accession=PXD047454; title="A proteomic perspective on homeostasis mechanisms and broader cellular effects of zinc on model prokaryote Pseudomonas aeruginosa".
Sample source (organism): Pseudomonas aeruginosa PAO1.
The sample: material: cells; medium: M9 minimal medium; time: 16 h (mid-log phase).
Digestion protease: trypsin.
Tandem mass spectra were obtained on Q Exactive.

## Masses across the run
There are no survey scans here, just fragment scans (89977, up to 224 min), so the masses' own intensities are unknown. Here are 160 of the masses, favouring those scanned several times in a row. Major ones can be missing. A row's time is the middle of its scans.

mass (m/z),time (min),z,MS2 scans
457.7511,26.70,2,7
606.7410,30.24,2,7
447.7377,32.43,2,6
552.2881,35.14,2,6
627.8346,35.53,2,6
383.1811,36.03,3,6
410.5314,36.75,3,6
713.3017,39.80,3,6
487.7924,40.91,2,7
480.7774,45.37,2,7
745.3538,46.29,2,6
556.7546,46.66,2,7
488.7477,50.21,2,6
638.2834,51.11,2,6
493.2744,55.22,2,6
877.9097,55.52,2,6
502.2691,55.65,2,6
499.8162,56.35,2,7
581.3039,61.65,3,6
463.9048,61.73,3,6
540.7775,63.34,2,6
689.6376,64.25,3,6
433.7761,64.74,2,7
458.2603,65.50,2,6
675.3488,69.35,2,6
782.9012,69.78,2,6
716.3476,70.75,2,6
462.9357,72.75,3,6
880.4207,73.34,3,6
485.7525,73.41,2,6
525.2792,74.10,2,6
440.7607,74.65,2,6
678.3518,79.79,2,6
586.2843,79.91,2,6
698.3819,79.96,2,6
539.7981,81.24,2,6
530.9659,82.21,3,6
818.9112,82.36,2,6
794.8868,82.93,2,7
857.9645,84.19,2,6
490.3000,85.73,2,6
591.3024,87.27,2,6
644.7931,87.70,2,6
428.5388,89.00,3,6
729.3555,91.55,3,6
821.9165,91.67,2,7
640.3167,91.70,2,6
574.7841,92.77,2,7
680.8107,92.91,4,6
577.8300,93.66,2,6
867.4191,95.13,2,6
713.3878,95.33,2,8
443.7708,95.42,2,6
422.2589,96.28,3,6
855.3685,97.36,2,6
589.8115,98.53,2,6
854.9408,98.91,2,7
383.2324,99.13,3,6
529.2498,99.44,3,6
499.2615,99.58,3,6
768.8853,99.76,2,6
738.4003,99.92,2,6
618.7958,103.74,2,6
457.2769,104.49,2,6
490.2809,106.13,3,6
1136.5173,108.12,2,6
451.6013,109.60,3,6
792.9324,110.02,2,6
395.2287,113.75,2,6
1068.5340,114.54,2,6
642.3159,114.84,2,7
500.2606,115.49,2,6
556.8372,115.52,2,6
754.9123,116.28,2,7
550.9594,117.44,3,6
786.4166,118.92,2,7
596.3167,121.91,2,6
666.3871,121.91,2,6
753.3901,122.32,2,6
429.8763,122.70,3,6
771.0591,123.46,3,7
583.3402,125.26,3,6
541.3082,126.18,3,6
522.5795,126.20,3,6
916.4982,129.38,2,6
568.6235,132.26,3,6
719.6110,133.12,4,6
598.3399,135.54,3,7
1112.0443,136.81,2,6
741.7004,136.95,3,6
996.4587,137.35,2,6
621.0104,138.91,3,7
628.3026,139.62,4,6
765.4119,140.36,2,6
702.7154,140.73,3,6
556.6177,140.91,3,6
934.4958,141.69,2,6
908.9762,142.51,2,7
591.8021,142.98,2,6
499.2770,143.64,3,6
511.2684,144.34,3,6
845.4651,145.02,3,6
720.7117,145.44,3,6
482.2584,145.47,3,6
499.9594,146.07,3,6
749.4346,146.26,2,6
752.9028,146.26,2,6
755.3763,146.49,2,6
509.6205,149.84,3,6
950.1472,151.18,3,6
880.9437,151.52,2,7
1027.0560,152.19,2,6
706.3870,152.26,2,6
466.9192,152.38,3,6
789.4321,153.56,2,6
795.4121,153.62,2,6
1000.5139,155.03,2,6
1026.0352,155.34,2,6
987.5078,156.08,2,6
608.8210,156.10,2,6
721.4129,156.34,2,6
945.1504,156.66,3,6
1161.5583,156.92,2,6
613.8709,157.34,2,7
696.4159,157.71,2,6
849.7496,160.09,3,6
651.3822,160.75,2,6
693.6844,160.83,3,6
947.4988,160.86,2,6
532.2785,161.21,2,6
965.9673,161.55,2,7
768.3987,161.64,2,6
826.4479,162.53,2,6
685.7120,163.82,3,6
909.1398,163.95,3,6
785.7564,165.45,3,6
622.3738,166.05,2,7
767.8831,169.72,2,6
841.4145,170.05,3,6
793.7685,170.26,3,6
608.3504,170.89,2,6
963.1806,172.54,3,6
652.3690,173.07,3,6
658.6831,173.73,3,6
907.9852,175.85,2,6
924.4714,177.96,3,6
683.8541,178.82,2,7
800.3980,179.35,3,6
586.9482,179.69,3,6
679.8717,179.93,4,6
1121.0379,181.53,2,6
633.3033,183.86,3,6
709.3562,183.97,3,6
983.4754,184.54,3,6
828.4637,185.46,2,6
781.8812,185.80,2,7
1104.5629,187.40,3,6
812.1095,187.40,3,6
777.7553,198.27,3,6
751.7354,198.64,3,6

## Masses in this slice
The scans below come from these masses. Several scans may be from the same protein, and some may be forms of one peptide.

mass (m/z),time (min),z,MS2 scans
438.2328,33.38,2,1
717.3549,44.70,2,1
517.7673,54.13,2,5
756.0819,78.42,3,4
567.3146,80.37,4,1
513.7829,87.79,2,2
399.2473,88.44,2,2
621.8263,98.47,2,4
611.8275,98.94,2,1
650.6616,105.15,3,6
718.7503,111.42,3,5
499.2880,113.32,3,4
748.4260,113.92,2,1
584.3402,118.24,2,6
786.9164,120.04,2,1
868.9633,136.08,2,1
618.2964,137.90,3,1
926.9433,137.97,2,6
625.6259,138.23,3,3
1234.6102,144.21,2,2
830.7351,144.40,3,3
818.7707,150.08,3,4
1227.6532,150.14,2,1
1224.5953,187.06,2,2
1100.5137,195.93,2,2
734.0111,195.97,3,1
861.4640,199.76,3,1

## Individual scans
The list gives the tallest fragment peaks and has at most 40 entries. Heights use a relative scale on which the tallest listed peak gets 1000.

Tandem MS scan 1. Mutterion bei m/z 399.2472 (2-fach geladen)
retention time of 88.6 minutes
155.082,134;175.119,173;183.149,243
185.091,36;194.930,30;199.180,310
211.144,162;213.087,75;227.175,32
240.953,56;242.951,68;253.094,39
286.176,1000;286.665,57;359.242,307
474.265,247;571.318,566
Explained peaks:
ion	m/z
y_1+ +R	175.119
y_3+ +LA	359.242
y_4+ +D	474.265
y_5+ +P	571.318
b_2+ +LL	227.175
a_2+	199.180
int LP-CO	183.149
int PD-CO	185.091
int LP	211.144
int PD	213.087
Call: LLPDLAR
Estimated probability: 0.98
Other candidates: n/a

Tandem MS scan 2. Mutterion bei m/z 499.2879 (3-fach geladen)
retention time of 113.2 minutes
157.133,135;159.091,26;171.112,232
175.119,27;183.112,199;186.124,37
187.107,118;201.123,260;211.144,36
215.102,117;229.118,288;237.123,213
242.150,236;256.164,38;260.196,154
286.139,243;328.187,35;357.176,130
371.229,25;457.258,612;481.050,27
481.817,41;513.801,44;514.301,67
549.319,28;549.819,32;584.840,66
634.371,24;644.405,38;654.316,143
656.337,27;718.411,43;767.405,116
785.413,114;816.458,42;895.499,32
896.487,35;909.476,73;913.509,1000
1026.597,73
Explained peaks:
ion	m/z
y_2+ +LK	260.196
y_5+ +RVE	644.405
y_7+ +GD	816.458
y_8+ +P	913.509
y_8++	457.258
y_9+ +L	1026.597
y_9++	513.801
y_10++ +A	549.319
y_11++ +A	584.840
y_12++ +V	634.371
b_2+ +LD	229.118
b_3+ +V	328.187
y_3-H2O+	371.229
y_8-H2O+	895.499
y_8-NH3+	896.487
a_2+	201.123
int VA	171.112
int DV-CO	187.107
int LP	211.144
int DV	215.102
int VAA	242.150
int AAL	256.164
int DVA	286.139
int DVAA	357.176
int PGDRVE	654.316
y_10++ M+1	549.819
Call: LDVAALPGDRVELK
Estimated probability: 0.99
Other candidates: n/a

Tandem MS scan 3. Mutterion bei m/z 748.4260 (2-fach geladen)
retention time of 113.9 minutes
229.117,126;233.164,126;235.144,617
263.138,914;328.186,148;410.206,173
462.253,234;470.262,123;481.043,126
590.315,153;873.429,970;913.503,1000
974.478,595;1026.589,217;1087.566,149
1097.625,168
The same neutral mass as scan 2, at another charge. The peaks in common include scan 2's b_2+, b_3+, y_8+ and y_9+.
Explained peaks:
ion	m/z
y_8+	913.503
y_9+ +L	1026.589
y_10+ +A	1097.625
b_2+ +LD	229.117
b_3+ +V	328.186
b_5+ +AA	470.262
Call: LDVAALPGDRVELK
Estimated probability: 0.90
Other candidates: n/a
Looks chimeric with: VYFITPADGATVDK/2 at m/z 748.88, with b_2+ 263.138, b_3+ 410.206, y_4+ 462.253, y_6+ 590.315, y_9+ 873.429, y_10+ 974.478, y_11+ 1087.566

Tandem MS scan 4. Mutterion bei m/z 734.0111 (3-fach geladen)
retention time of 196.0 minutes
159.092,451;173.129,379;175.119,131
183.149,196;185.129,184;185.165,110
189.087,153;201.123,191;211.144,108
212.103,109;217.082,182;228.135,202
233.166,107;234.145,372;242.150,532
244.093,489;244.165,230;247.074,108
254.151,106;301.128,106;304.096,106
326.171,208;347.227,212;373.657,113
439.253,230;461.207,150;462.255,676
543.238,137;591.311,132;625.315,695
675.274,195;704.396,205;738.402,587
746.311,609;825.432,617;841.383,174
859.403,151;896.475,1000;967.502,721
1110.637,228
Explained peaks:
ion	m/z
y_2+ +SK	234.145
y_3+ +L	347.227
y_4+ +D	462.255
y_5+ +Y	625.315
y_6+ +L	738.402
y_7+ +S	825.432
y_8+ +A	896.475
y_9+ +A	967.502
b_2+ +SE	217.082
b_6+	675.274
b_7+ +A	746.311
b_8+ +I	859.403
b_8-H2O+	841.383
a_2+	189.087
int SL-CO	173.129
int AI	185.129
int SL	201.123
int IAG	242.150
int AGD	244.093
int DM	247.074
int WN	301.128
int GDM	304.096
W immonium	159.092
Call: SEWNSAAIAGDMAASLYDLSK
Estimated probability: 0.99
Other candidates: n/a

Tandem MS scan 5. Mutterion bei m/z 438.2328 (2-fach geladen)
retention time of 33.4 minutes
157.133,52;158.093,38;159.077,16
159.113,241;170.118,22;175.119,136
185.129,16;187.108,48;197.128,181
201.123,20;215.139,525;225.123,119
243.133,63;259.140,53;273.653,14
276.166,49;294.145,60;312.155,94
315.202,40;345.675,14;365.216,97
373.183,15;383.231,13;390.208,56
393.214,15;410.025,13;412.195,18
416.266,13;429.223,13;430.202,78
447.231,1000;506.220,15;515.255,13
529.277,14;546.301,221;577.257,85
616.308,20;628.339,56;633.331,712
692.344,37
Explained peaks:
ion	m/z
y_1+ +R	175.119
y_2+ +T	276.166
y_3+ +N	390.208
y_4+ +G	447.231
y_5+ +V	546.301
y_5++	273.653
y_6+ +S	633.331
b_2+ +EL	243.133
y_1-NH3+	158.093
y_2-NH3+	259.140
y_3-NH3+	373.183
y_4-NH3+	430.202
y_5-NH3+	529.277
y_6-NH3+	616.308
b_2-H2O+	225.123
b_3-H2O+	312.155
a_2+	215.139
precursor-H2O++	429.223
int SV-CO	159.113
int SV	187.108
int LS	201.123
Call: ELSVGNTR
Estimated probability: 0.99
Other candidates: n/a

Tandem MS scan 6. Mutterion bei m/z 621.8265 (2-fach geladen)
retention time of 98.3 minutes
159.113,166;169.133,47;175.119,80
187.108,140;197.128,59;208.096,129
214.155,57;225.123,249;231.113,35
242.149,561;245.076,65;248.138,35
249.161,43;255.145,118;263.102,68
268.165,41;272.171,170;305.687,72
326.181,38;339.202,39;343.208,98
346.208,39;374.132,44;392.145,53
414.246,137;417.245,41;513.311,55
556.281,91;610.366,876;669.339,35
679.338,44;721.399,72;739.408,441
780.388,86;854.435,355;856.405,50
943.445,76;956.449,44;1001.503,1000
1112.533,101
Explained peaks:
ion	m/z
y_1+ +R	175.119
y_2+ +P	272.171
y_3+ +A	343.208
y_4+ +A	414.246
y_5+ +V	513.311
y_6+ +P	610.366
y_6++	305.687
y_7+ +E	739.408
y_8+ +D	854.435
y_9+ +F	1001.503
b_2+ +LQ	242.149
y_2-NH3+	255.145
y_3-NH3+	326.181
y_7-H2O+	721.399
y_10-NH3+	1112.533
y_10-H2O++	556.281
b_2-NH3+	225.123
a_2+	214.155
int PV-CO	169.133
int PV	197.128
int DE	245.076
int FD	263.102
int PVA	268.165
int PVAA	339.202
int FDE-H2O	374.132
int FDE	392.145
Call: LQFDEPVAAPR
Estimated probability: 0.99
Other candidates: n/a

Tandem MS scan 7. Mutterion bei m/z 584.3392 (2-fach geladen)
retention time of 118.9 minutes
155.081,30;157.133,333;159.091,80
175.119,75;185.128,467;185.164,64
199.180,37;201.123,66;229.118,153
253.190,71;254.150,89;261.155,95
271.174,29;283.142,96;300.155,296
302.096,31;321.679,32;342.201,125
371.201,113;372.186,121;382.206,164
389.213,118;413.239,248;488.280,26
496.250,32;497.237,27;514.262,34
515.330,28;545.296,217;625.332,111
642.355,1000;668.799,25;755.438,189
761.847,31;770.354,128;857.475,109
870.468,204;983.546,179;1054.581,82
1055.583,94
Explained peaks:
ion	m/z
y_2+ +NK	261.155
y_3+ +Q	389.213
y_4+ +V	488.280
y_5+ +G	545.296
y_6+ +P	642.355
y_6++	321.679
y_7+ +L	755.438
y_8+ +D	870.468
y_9+ +L	983.546
y_10+ +A	1054.581
b_2+ +IA	185.128
b_4+ +LD	413.239
y_3-H2O+	371.201
y_3-NH3+	372.186
y_6-NH3+	625.332
a_2+	157.133
int PG	155.081
int LD-CO	201.123
int LD	229.118
int PGV	254.150
int ALD	300.155
int LDL	342.201
int PGVQ	382.206
int PGVQN	496.250
y_10+ M+1	1055.583
Call: IALDLPGVQNK
Estimated probability: 0.99
Other candidates: n/a

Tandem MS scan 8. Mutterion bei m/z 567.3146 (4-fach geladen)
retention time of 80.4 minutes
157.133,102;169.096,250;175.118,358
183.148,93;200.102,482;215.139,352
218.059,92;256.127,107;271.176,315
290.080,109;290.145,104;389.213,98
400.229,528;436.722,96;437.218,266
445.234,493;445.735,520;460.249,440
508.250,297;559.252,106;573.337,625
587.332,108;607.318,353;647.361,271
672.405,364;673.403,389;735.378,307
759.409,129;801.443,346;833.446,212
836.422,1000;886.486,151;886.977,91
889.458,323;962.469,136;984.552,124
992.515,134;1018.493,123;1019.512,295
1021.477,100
Explained peaks:
ion	m/z
y_1+ +R	175.118
y_4+ +PAG	400.229
y_7+ +PYV	759.409
y_9+ +PK	984.552
y_16++	886.486
y_18+++ +PA	647.361
b_3+ +ASP	256.127
Call: ASPAPASYAQPIKPKPYVPAGR
Estimated probability: 0.90
Other candidates: n/a

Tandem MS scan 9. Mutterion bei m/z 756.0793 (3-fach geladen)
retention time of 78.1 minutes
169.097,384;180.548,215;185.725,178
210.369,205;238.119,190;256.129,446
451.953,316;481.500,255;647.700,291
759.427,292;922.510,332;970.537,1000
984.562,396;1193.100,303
Explained peaks:
ion	m/z
y_7+	759.427
y_9+ +PK	984.562
y_18++	970.537
b_3+ +ASP	256.129
b_3-H2O+	238.119
int PA	169.097
Call: ASPAPASYAQPIKPKPYVPAGR
Estimated probability: 0.60
Other candidates: n/a

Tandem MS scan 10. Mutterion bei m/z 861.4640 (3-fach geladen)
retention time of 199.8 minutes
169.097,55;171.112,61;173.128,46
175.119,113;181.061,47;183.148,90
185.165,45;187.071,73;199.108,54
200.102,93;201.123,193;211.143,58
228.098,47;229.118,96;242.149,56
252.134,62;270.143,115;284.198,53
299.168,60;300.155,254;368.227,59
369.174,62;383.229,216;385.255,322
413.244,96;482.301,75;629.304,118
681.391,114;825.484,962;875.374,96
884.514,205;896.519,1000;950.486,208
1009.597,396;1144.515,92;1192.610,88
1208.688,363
Explained peaks:
ion	m/z
y_1+ +R	175.119
y_3+ +PI	385.255
y_7+	825.484
y_7++	413.244
y_8+ +A	896.519
y_9+ +I	1009.597
y_11+ +AQ	1208.688
b_2+ +AD	187.071
b_3+ +I	300.155
y_3-NH3+	368.227
b_8-H2O+	875.374
b_11-H2O+	1144.515
int PA	169.097
int VA	171.112
int SL-CO	173.128
int LP-CO	183.148
int PT	199.108
int AQ	200.102
int SL	201.123
int LP	211.143
int DI	229.118
int QI	242.149
int PAT-H2O	252.134
int PAT	270.143
int LVA	284.198
int VAQ	299.168
int LPAT	383.229
Call: ADIYDDSLPATLVAQIAPTLEPIR
Estimated probability: 0.90
Other candidates: n/a

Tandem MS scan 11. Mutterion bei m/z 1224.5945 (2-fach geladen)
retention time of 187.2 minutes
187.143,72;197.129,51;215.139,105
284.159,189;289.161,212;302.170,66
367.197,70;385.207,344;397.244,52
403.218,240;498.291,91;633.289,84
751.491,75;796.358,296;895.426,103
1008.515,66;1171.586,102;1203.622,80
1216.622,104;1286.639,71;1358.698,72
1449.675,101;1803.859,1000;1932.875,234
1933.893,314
Explained peaks:
ion	m/z
y_2+ +NR	289.161
y_5+ +QTD	633.289
y_6+ +Y	796.358
y_7+ +V	895.426
y_8+ +L	1008.515
y_9+ +Y	1171.586
y_11+ +YD	1449.675
y_15+	1803.859
y_16+ +E	1932.875
b_3+ +TSI	302.170
b_4+ +T	403.218
b_3-H2O+	284.159
b_4-H2O+	385.207
b_5-H2O+	498.291
int IT-CO	187.143
int IT-H2O	197.129
int IT	215.139
y_16+ M+1	1933.893
Call: TSITIEPSGLYDYLVYQTDNR
Estimated probability: 0.99
Other candidates: n/a

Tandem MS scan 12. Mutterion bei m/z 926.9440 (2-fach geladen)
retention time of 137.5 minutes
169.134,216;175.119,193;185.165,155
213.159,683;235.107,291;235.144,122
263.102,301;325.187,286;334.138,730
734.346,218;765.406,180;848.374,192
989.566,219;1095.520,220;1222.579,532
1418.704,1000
Explained peaks:
ion	m/z
y_1+ +R	175.119
y_7+	734.346
y_8+ +N	848.374
y_11+ +QFV	1222.579
y_13+ +PV	1418.704
b_2+ +DF	263.102
b_3+ +A	334.138
a_2+	235.107
int PVQ	325.187
Call: DFATPVQFVNASAQSDR
Estimated probability: 0.90
Other candidates: n/a

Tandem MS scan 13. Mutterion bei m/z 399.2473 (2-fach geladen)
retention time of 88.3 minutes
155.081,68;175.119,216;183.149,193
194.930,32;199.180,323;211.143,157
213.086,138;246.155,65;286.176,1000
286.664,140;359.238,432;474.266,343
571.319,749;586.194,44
Same precursor as scan 1 and at about the same time. Recurring here: scan 1's y_1+, y_3+, y_4+ and y_5+.
Explained peaks:
ion	m/z
y_1+ +R	175.119
y_2+ +A	246.155
y_3+ +L	359.238
y_4+ +D	474.266
y_5+ +P	571.319
a_2+	199.180
int LP-CO	183.149
int LP	211.143
int PD	213.086
Call: LLPDLAR
Estimated probability: 0.99
Other candidates: n/a

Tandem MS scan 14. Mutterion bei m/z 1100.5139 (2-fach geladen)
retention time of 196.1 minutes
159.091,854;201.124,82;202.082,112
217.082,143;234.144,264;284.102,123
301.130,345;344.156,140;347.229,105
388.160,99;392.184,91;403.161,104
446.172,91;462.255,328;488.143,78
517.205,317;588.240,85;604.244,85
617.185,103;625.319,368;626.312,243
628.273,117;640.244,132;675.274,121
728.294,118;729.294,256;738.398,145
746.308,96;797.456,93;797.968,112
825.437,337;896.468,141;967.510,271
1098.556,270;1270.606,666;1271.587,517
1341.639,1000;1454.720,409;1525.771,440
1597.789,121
The same neutral mass as scan 4, at another charge and at about the same time. Recurring here: that scan's y_2+, y_3+, y_4+, y_5+, y_6+, y_7+, y_8+ and y_9+.
Explained peaks:
ion	m/z
y_2+ +SK	234.144
y_3+ +L	347.229
y_4+ +D	462.255
y_5+ +Y	625.319
y_6+ +L	738.398
y_7+ +S	825.437
y_8+ +A	896.468
y_9+ +A	967.510
y_10+ +M	1098.556
y_12+ +GD	1270.606
y_13+ +A	1341.639
y_14+ +I	1454.720
y_15+ +A	1525.771
b_2+ +SE	217.082
b_3+ +W	403.161
b_4+ +N	517.205
b_5+ +S	604.244
b_6+ +A	675.274
b_7+ +A	746.308
b_7-H2O+	728.294
b_7-NH3+	729.294
int SL	201.124
int NS	202.082
int WN	301.130
int NSAA	344.156
int WNS	388.160
int LYD	392.184
W immonium	159.091
Call: SEWNSAAIAGDMAASLYDLSK
Estimated probability: 0.99
Other candidates: n/a

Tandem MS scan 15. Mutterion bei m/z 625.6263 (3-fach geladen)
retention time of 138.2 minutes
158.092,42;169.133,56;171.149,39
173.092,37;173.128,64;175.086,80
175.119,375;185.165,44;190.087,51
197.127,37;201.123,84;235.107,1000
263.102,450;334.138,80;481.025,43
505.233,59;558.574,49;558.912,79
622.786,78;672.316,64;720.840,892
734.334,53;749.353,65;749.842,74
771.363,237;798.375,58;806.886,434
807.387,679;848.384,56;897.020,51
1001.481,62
Explained peaks: nothing assigned
Call: no confident match

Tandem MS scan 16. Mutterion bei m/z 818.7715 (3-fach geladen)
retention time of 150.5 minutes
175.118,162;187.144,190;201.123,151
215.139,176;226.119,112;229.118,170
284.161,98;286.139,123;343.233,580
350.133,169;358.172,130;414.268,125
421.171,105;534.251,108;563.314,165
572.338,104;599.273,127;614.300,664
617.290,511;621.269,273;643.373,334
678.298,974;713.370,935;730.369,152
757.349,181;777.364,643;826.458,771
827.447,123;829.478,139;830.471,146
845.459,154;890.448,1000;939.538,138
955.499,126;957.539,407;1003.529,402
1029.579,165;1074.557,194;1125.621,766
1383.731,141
Explained peaks:
ion	m/z
y_3+ +PVK	343.233
y_4+ +A	414.268
y_6+ +SA	572.338
y_7+ +A	643.373
y_9+ +SV	829.478
y_11+ +GA	957.539
y_13+ +PA	1125.621
y_13++	563.314
y_16+ +GNS	1383.731
b_2+ +VE	229.118
b_3+ +G	286.139
b_7-NH3+	757.349
b_9-NH3+	955.499
a_2+	201.123
int PAG	226.119
int VGNS	358.172
Call: VEGNNLFVVVGNSPAGASVASAAPVK
Estimated probability: 0.90
Other candidates: n/a
Looks chimeric with: TLSFDAIIVGGGGAGM[Oxidation]R/2 at m/z 819.42, with y_1+ 175.118, b_2+ 215.139, y_8+ 678.298, y_9+ 777.364, y_10+ 890.448, y_11+ 1003.529

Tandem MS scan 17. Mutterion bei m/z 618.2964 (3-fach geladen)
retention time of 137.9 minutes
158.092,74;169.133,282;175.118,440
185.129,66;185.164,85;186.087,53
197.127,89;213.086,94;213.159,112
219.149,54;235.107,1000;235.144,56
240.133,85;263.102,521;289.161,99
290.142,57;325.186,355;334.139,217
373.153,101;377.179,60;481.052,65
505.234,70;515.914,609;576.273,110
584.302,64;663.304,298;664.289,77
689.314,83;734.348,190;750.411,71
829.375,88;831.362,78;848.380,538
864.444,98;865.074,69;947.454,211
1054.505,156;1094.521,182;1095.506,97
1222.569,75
The same neutral mass as scan 12, in a different charge state and at about the same time. The peaks in common include that scan's b_2+, b_3+, y_1+, y_7+, y_8+ and y_11+.
Explained peaks:
ion	m/z
y_1+ +R	175.118
y_2+ +D	290.142
y_3+ +S	377.179
y_4+ +Q	505.234
y_5+ +A	576.273
y_6+ +S	663.304
y_7+ +A	734.348
y_8+ +N	848.380
y_9+ +V	947.454
y_10+ +F	1094.521
y_11+ +Q	1222.569
b_2+ +DF	263.102
b_3+ +A	334.139
y_1-NH3+	158.092
y_8-NH3+	831.362
a_2+	235.107
int PV-CO	169.133
int NA	186.087
int PV	197.127
int PVQ	325.186
Call: DFATPVQFVNASAQSDR
Estimated probability: 0.99
Other candidates: n/a

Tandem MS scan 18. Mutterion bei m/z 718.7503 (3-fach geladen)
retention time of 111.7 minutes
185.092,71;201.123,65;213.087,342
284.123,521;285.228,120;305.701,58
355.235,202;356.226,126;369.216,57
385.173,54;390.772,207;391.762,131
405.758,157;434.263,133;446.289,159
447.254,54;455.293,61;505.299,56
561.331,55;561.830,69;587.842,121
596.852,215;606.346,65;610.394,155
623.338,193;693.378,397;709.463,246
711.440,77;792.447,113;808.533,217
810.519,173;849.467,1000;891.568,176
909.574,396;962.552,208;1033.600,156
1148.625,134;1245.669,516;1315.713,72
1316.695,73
Explained peaks: nothing assigned
Call: none found

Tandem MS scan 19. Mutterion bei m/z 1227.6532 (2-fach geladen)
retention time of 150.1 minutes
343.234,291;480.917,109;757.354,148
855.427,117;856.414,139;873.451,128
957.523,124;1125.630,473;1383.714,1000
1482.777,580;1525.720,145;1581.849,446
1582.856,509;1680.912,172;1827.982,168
The same neutral mass as scan 16, at another charge and at about the same time. The peaks in common include scan 16's y_3+, y_11+, y_13+ and y_16+.
Explained peaks:
ion	m/z
y_3+ +PVK	343.234
y_11+	957.523
y_13+ +PA	1125.630
y_16+ +GNS	1383.714
y_17+ +V	1482.777
y_18+ +V	1581.849
y_19+ +V	1680.912
y_20+ +F	1827.982
b_8+	873.451
b_7-NH3+	757.354
b_8-H2O+	855.427
b_8-NH3+	856.414
y_18+ M+1	1582.856
Call: VEGNNLFVVVGNSPAGASVASAAPVK
Estimated probability: 0.90
Other candidates: n/a

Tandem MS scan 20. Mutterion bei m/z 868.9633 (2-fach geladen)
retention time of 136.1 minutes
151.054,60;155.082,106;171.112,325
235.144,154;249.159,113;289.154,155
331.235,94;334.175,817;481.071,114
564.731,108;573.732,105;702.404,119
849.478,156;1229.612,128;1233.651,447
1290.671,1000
Explained peaks:
ion	m/z
y_3+ +ALK	331.235
y_7+	702.404
y_8+ +F	849.478
y_12+	1233.651
y_13+ +G	1290.671
b_2+ +VA	171.112
b_3+ +Y	334.175
int GP	155.082
Call: VAYLGPEGTFTQAAALK
Estimated probability: 0.90
Other candidates: n/a

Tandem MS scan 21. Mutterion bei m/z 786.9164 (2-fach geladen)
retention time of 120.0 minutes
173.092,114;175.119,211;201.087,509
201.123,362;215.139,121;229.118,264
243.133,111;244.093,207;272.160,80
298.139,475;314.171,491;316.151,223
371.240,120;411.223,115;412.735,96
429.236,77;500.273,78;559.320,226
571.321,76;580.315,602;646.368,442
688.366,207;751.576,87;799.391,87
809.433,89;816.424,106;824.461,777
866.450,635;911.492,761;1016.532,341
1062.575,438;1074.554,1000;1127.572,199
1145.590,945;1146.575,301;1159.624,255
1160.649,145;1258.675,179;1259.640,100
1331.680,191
Explained peaks:
ion	m/z
y_1+ +R	175.119
y_5+	646.368
y_6+ +Y	809.433
y_7+ +G	866.450
y_9+ +PV	1062.575
y_10+ +P	1159.624
y_10++	580.315
b_2+ +LE	243.133
a_2+	215.139
Call: LENGPPVGYPVQFR
Estimated probability: 0.90
Other candidates: n/a
Looks chimeric with: DLSLAYSPGVAEPVR/2 at m/z 787.41, with b_2+ 229.118, b_3+ 316.151, y_3+ 371.240, b_4+ 429.236, b_5+ 500.273, y_5+ 571.321, y_8+ 824.461, y_9+ 911.492, y_10+ 1074.554, y_11+ 1145.590, y_12+ 1258.675

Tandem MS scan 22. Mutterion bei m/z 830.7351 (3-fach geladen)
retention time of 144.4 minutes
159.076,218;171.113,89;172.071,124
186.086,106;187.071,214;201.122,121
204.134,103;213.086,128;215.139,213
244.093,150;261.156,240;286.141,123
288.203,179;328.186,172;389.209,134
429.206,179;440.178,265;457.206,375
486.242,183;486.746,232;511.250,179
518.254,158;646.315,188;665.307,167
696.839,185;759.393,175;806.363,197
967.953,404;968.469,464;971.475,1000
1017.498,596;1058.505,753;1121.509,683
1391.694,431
Explained peaks:
ion	m/z
y_2+ +GK	204.134
y_3+ +G	261.156
y_4+ +Q	389.209
y_5+ +E	518.254
y_6+ +Q	646.315
y_7+ +I	759.393
y_9+ +PD	971.475
y_9++	486.242
y_10+ +S	1058.505
y_18++	967.953
y_19++ +V	1017.498
b_2+ +GE	187.071
b_3+ +G	244.093
b_5+ +NV	457.206
b_8+ +VID[Cation:Na]	806.363
b_11+ +LSD	1121.509
y_8-NH3++	429.206
b_5-NH3+	440.178
a_2+	159.076
int GN	172.071
int QG	186.086
int LS	201.122
int DP	213.086
int TL	215.139
Call: GEGNVVIDLSDPTLSPDIQEQGGK plus a sodium ion in place of a proton (+21.982 Da), site not determined
Estimated probability: 0.90
Other candidates: n/a

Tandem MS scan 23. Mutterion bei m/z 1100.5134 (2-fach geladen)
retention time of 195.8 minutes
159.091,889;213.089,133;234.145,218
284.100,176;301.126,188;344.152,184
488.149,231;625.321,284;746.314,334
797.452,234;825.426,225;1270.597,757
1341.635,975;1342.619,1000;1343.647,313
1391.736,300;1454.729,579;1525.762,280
The same neutral mass as scan 4, at another charge and at about the same time. Recurring here: scan 4's b_7+, y_2+, y_5+ and y_7+.
Explained peaks:
ion	m/z
y_2+ +SK	234.145
y_5+ +YDL	625.321
y_7+ +SL	825.426
y_12+	1270.597
y_13+ +A	1341.635
y_14+ +I	1454.729
y_15+ +A	1525.762
b_7+	746.314
W immonium	159.091
Call: SEWNSAAIAGDMAASLYDLSK
Estimated probability: 0.90
Other candidates: n/a

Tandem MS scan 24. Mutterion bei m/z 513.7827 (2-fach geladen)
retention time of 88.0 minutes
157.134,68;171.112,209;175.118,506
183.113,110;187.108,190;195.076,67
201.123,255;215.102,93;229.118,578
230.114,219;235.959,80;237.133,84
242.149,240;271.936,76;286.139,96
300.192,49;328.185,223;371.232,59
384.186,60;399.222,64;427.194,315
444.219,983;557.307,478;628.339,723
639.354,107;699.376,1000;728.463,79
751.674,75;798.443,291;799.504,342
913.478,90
Against scan 3, this peptide measures about 469.29 Da lighter. Shared peaks include scan 3's b_2+ and b_3+. Shifted by that mass: that scan's y_8+ to 444.219 (y_4+ here), y_9+ to 557.307 (y_5+ here), y_10+ to 628.339 (y_6+ here).
Explained peaks:
ion	m/z
y_1+ +R	175.118
y_4+ +PGD	444.219
y_5+ +L	557.307
y_6+ +A	628.339
y_7+ +A	699.376
y_8+ +V	798.443
y_9+ +D	913.478
b_2+ +LD	229.118
b_3+ +V	328.185
b_4+ +A	399.222
y_4-NH3+	427.194
a_2+	201.123
a_3+	300.192
int VA	171.112
int DV-CO	187.108
int DV	215.102
int VAA	242.149
int DVA	286.139
Call: LDVAALPGDR
Estimated probability: 0.99
Other candidates: n/a

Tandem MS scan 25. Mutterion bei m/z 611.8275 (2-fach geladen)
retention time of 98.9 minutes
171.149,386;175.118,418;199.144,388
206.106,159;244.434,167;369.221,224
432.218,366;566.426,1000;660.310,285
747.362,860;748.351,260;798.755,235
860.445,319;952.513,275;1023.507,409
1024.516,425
Explained peaks:
ion	m/z
y_1+ +R	175.118
y_3+ +QE	432.218
y_6+ +SID	747.362
y_7+ +L	860.445
y_8+ +Y	1023.507
b_2+ +VV	199.144
a_2+	171.149
y_8+ M+1	1024.516
Call: VVYLSIDQER with an M+1 precursor
Estimated probability: 0.99
Other candidates: n/a

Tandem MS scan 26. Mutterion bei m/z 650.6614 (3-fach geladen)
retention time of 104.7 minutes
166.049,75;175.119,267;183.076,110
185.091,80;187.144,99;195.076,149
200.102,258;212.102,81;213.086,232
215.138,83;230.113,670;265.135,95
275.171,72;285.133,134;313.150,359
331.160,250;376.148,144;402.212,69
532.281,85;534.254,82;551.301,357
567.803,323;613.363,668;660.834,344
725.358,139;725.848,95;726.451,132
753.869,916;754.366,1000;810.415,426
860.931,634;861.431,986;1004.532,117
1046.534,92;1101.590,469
Explained peaks:
ion	m/z
y_1+ +R	175.119
y_8++	532.281
y_9++ +A	567.803
y_11++ +GE	660.834
y_12++ +E	725.358
y_13++ +G	753.869
y_14++ +L	810.415
y_15++ +T	860.931
b_2+ +TQ	230.113
b_3+ +T	331.160
y_8-NH3+	1046.534
b_2-H2O+	212.102
b_2-NH3+	213.086
b_3-H2O+	313.150
int TL-CO	187.144
int TL	215.138
y_13++ M+1	754.366
y_15++ M+1	861.431
Call: TQTLGEGEAPVFYRPER
Estimated probability: 0.99
Other candidates: n/a

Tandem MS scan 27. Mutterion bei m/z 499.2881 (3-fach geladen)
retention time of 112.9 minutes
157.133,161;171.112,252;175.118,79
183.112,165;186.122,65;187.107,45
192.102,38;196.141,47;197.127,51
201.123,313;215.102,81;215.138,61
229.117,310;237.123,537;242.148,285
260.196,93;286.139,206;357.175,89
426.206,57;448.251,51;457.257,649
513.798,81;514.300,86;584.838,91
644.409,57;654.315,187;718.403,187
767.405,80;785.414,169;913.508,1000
The same precursor as scan 2 and at about the same time. Shared peaks include that scan's b_2+, y_2+, y_5+, y_8+, y_8++, y_9++ and y_11++.
Explained peaks:
ion	m/z
y_2+ +LK	260.196
y_5+ +RVE	644.409
y_8+ +PGD	913.508
y_8++	457.257
y_9++ +L	513.798
y_11++ +AA	584.838
b_2+ +LD	229.117
y_8-H2O++	448.251
a_2+	201.123
int VA	171.112
int DV-CO	187.107
int DV	215.102
int VAA	242.148
int DVA	286.139
int DVAA	357.175
int PGDR	426.206
int PGDRVE	654.315
y_9++ M+1	514.300
Call: LDVAALPGDRVELK
Estimated probability: 0.90
Other candidates: n/a

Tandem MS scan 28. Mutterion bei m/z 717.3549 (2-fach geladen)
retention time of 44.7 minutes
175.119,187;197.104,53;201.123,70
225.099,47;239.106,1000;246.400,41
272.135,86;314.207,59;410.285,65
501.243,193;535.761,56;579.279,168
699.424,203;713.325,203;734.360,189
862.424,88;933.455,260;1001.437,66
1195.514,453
Explained peaks:
ion	m/z
y_1+ +R	175.119
y_6+	734.360
y_7+ +Q	862.424
y_8+ +A	933.455
y_9++ +H	535.761
y_10++ +S	579.279
b_4+	501.243
Call: IYSHAQSLAQC[Carbamidomethyl]R
Estimated probability: 0.90
Other candidates: n/a

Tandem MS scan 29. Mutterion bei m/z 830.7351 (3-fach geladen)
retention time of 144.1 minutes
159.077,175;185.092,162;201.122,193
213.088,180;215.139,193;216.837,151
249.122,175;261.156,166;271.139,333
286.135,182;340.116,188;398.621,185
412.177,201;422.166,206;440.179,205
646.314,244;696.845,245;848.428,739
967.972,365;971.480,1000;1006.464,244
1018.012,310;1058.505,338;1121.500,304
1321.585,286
Explained peaks:
ion	m/z
y_3+ +GGK	261.156
y_6+ +QEQ	646.314
y_9+ +PDI	971.480
y_10+ +S	1058.505
y_18++	967.972
b_10+	1006.464
b_11+ +D	1121.500
b_5-NH3+	440.179
a_2+	159.077
int SP	185.092
int LS	201.122
int DP	213.088
int TL	215.139
int GNV	271.139
Call: GEGNVVIDLSDPTLSPDIQEQGGK, carrying a sodium ion in place of a proton (+21.982 Da) at an undetermined site
Estimated probability: 0.40
Other candidates: n/a

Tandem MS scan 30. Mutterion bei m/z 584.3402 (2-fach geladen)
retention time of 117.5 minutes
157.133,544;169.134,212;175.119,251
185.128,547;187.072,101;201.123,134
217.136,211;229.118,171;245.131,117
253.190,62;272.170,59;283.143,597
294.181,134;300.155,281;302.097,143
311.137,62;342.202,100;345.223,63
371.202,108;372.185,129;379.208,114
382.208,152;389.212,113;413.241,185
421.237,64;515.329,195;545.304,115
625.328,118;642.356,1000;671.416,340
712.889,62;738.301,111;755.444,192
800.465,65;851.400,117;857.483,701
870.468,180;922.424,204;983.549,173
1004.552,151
The same precursor as scan 7. Recurring here: scan 7's b_2+, b_4+, y_3+, y_5+, y_6+, y_7+, y_8+ and y_9+.
Explained peaks:
ion	m/z
y_3+ +QNK	389.212
y_5+ +GV	545.304
y_6+ +P	642.356
y_7+ +L	755.444
y_8+ +D	870.468
y_9+ +L	983.549
b_2+ +IA	185.128
b_4+ +LD	413.241
y_3-H2O+	371.202
y_3-NH3+	372.185
y_6-NH3+	625.328
b_10-NH3+	1004.552
a_2+	157.133
int LD-CO	201.123
int LD	229.118
int ALD	300.155
int LDL	342.202
int PGVQ	382.208
Call: IALDLPGVQNK
Estimated probability: 0.99
Other candidates: n/a
Looks chimeric with: YFGEGVGIAVR/2 at m/z 584.31, with y_1+ 175.119, b_2+ 311.137, y_3+ 345.223, y_5+ 515.329, y_7+ 671.416, y_8+ 800.465, y_9+ 857.483

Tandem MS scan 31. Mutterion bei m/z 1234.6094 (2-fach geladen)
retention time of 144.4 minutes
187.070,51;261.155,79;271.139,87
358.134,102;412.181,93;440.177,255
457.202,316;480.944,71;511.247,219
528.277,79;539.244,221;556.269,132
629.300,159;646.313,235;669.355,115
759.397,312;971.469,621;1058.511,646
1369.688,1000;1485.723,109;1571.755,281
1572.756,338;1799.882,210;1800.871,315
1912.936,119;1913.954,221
Compared with scan 22, the neutral mass is about 21.98 Da lighter. Recurring here: scan 22's b_2+, b_5+, y_3+, y_6+, y_7+, y_9+ and y_10+.
Explained peaks:
ion	m/z
y_3+ +GGK	261.155
y_6+ +QEQ	646.313
y_7+ +I	759.397
y_9+ +PD	971.469
y_10+ +S	1058.511
y_13+ +PTL	1369.688
y_15+ +SD	1571.755
y_17+ +DL	1799.882
y_18+ +I	1912.936
b_2+ +GE	187.070
b_4+ +GN	358.134
b_5+ +V	457.202
b_6+ +V	556.269
b_7+ +I	669.355
b_5-NH3+	440.177
b_6-NH3+	539.244
a_6+	528.277
int GNV	271.139
y_15+ M+1	1572.756
y_17+ M+1	1800.871
y_18+ M+1	1913.954
Call: GEGNVVIDLSDPTLSPDIQEQGGK
Estimated probability: 0.99
Other candidates: n/a

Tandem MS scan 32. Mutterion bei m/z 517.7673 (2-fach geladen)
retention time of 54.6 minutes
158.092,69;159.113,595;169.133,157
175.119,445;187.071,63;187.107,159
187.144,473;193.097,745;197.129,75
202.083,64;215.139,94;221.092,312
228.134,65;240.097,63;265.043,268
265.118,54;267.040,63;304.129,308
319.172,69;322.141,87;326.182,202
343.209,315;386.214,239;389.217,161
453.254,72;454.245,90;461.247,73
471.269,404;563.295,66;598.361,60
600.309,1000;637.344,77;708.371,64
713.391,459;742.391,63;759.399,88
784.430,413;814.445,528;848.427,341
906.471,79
Explained peaks:
ion	m/z
y_1+ +R	175.119
y_3+ +PA	343.209
y_4+ +Q	471.269
y_5+ +E	600.309
y_6+ +I	713.391
y_7+ +T	814.445
b_2+ +GY	221.092
b_3+ +T	322.141
y_1-NH3+	158.092
y_3-NH3+	326.182
y_4-H2O+	453.254
y_4-NH3+	454.245
b_3-H2O+	304.129
a_2+	193.097
int TI-CO	187.144
int TI-H2O	197.129
int TI	215.139
int YT	265.118
Call: GYTIEQPAR
Estimated probability: 0.99
Other candidates: n/a

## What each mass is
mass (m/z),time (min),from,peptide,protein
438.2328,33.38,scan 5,ELSVGNTR,pilQ
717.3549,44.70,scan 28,IYSHAQSLAQC[Carbamidomethyl]R,pheA
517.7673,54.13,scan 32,GYTIEQPAR,pilQ
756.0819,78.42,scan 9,ASPAPASYAQPIKPKPYVPAGR (uncertain),"pilQ, if the peptide is right"
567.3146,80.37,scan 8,ASPAPASYAQPIKPKPYVPAGR,pilQ
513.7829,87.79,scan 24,LDVAALPGDR,pilQ
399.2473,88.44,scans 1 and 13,LLPDLAR,Probable Resistance-Nodulation-Cell Division (RND) efflux transporter (Q9HXW4)
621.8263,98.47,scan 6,LQFDEPVAAPR,pilQ
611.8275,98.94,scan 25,VVYLSIDQER with an M+1 precursor,Probable Resistance-Nodulation-Cell Division (RND) efflux transporter (Q9HXW4)
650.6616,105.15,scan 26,TQTLGEGEAPVFYRPER,pheA
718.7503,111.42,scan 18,unknown,-
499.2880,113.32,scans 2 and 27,LDVAALPGDRVELK,pilQ
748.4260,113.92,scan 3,LDVAALPGDRVELK,pilQ
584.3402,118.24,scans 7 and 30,IALDLPGVQNK,pilQ
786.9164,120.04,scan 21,LENGPPVGYPVQFR,Probable Resistance-Nodulation-Cell Division (RND) efflux transporter (Q9HXW4)
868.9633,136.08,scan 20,VAYLGPEGTFTQAAALK,pheA
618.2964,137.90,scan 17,DFATPVQFVNASAQSDR,pilQ
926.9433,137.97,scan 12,DFATPVQFVNASAQSDR,pilQ
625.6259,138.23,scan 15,unknown,-
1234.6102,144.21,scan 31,GEGNVVIDLSDPTLSPDIQEQGGK,pilQ
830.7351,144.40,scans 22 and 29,"GEGNVVIDLSDPTLSPDIQEQGGK plus a sodium ion in place of a proton (+21.982 Da), site not determined",pilQ
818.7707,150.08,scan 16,VEGNNLFVVVGNSPAGASVASAAPVK,pilQ
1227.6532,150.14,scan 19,VEGNNLFVVVGNSPAGASVASAAPVK,pilQ
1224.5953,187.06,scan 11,TSITIEPSGLYDYLVYQTDNR,pilQ
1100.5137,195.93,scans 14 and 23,SEWNSAAIAGDMAASLYDLSK,pheA
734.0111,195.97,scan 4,SEWNSAAIAGDMAASLYDLSK,pheA
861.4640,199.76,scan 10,ADIYDDSLPATLVAQIAPTLEPIR,Probable Resistance-Nodulation-Cell Division (RND) efflux transporter (Q9HXW4)

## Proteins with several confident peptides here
- Scans 1, 10, 13, 21 and 25: 4 peptides of Probable Resistance-Nodulation-Cell Division (RND) efflux transporter (PA3676, Q9HXW4). These scans cover residues 490-496, 662-675, 714-723 and 817-840 of its 1025 residues.
- Scans 2, 3, 5, 6, 7, 8, 11, 12, 16, 17, 19, 22, 24, 27, 30, 31 and 32: 11 peptides of Fimbrial assembly protein PilQ (pilQ, P34750). These scans cover residues 29-73, 80-87, 114-161, 174-197 and 219-256 of its 714 residues. Scans 9 and 29 may belong here too.
- Scans 4, 14, 20, 23, 26 and 28: 4 peptides of Bifunctional chorismate mutase/prephenate dehydratase (pheA, Q9HZ67). These scans cover residues 40-56, 97-113, 194-205 and 232-252 of its 365 residues.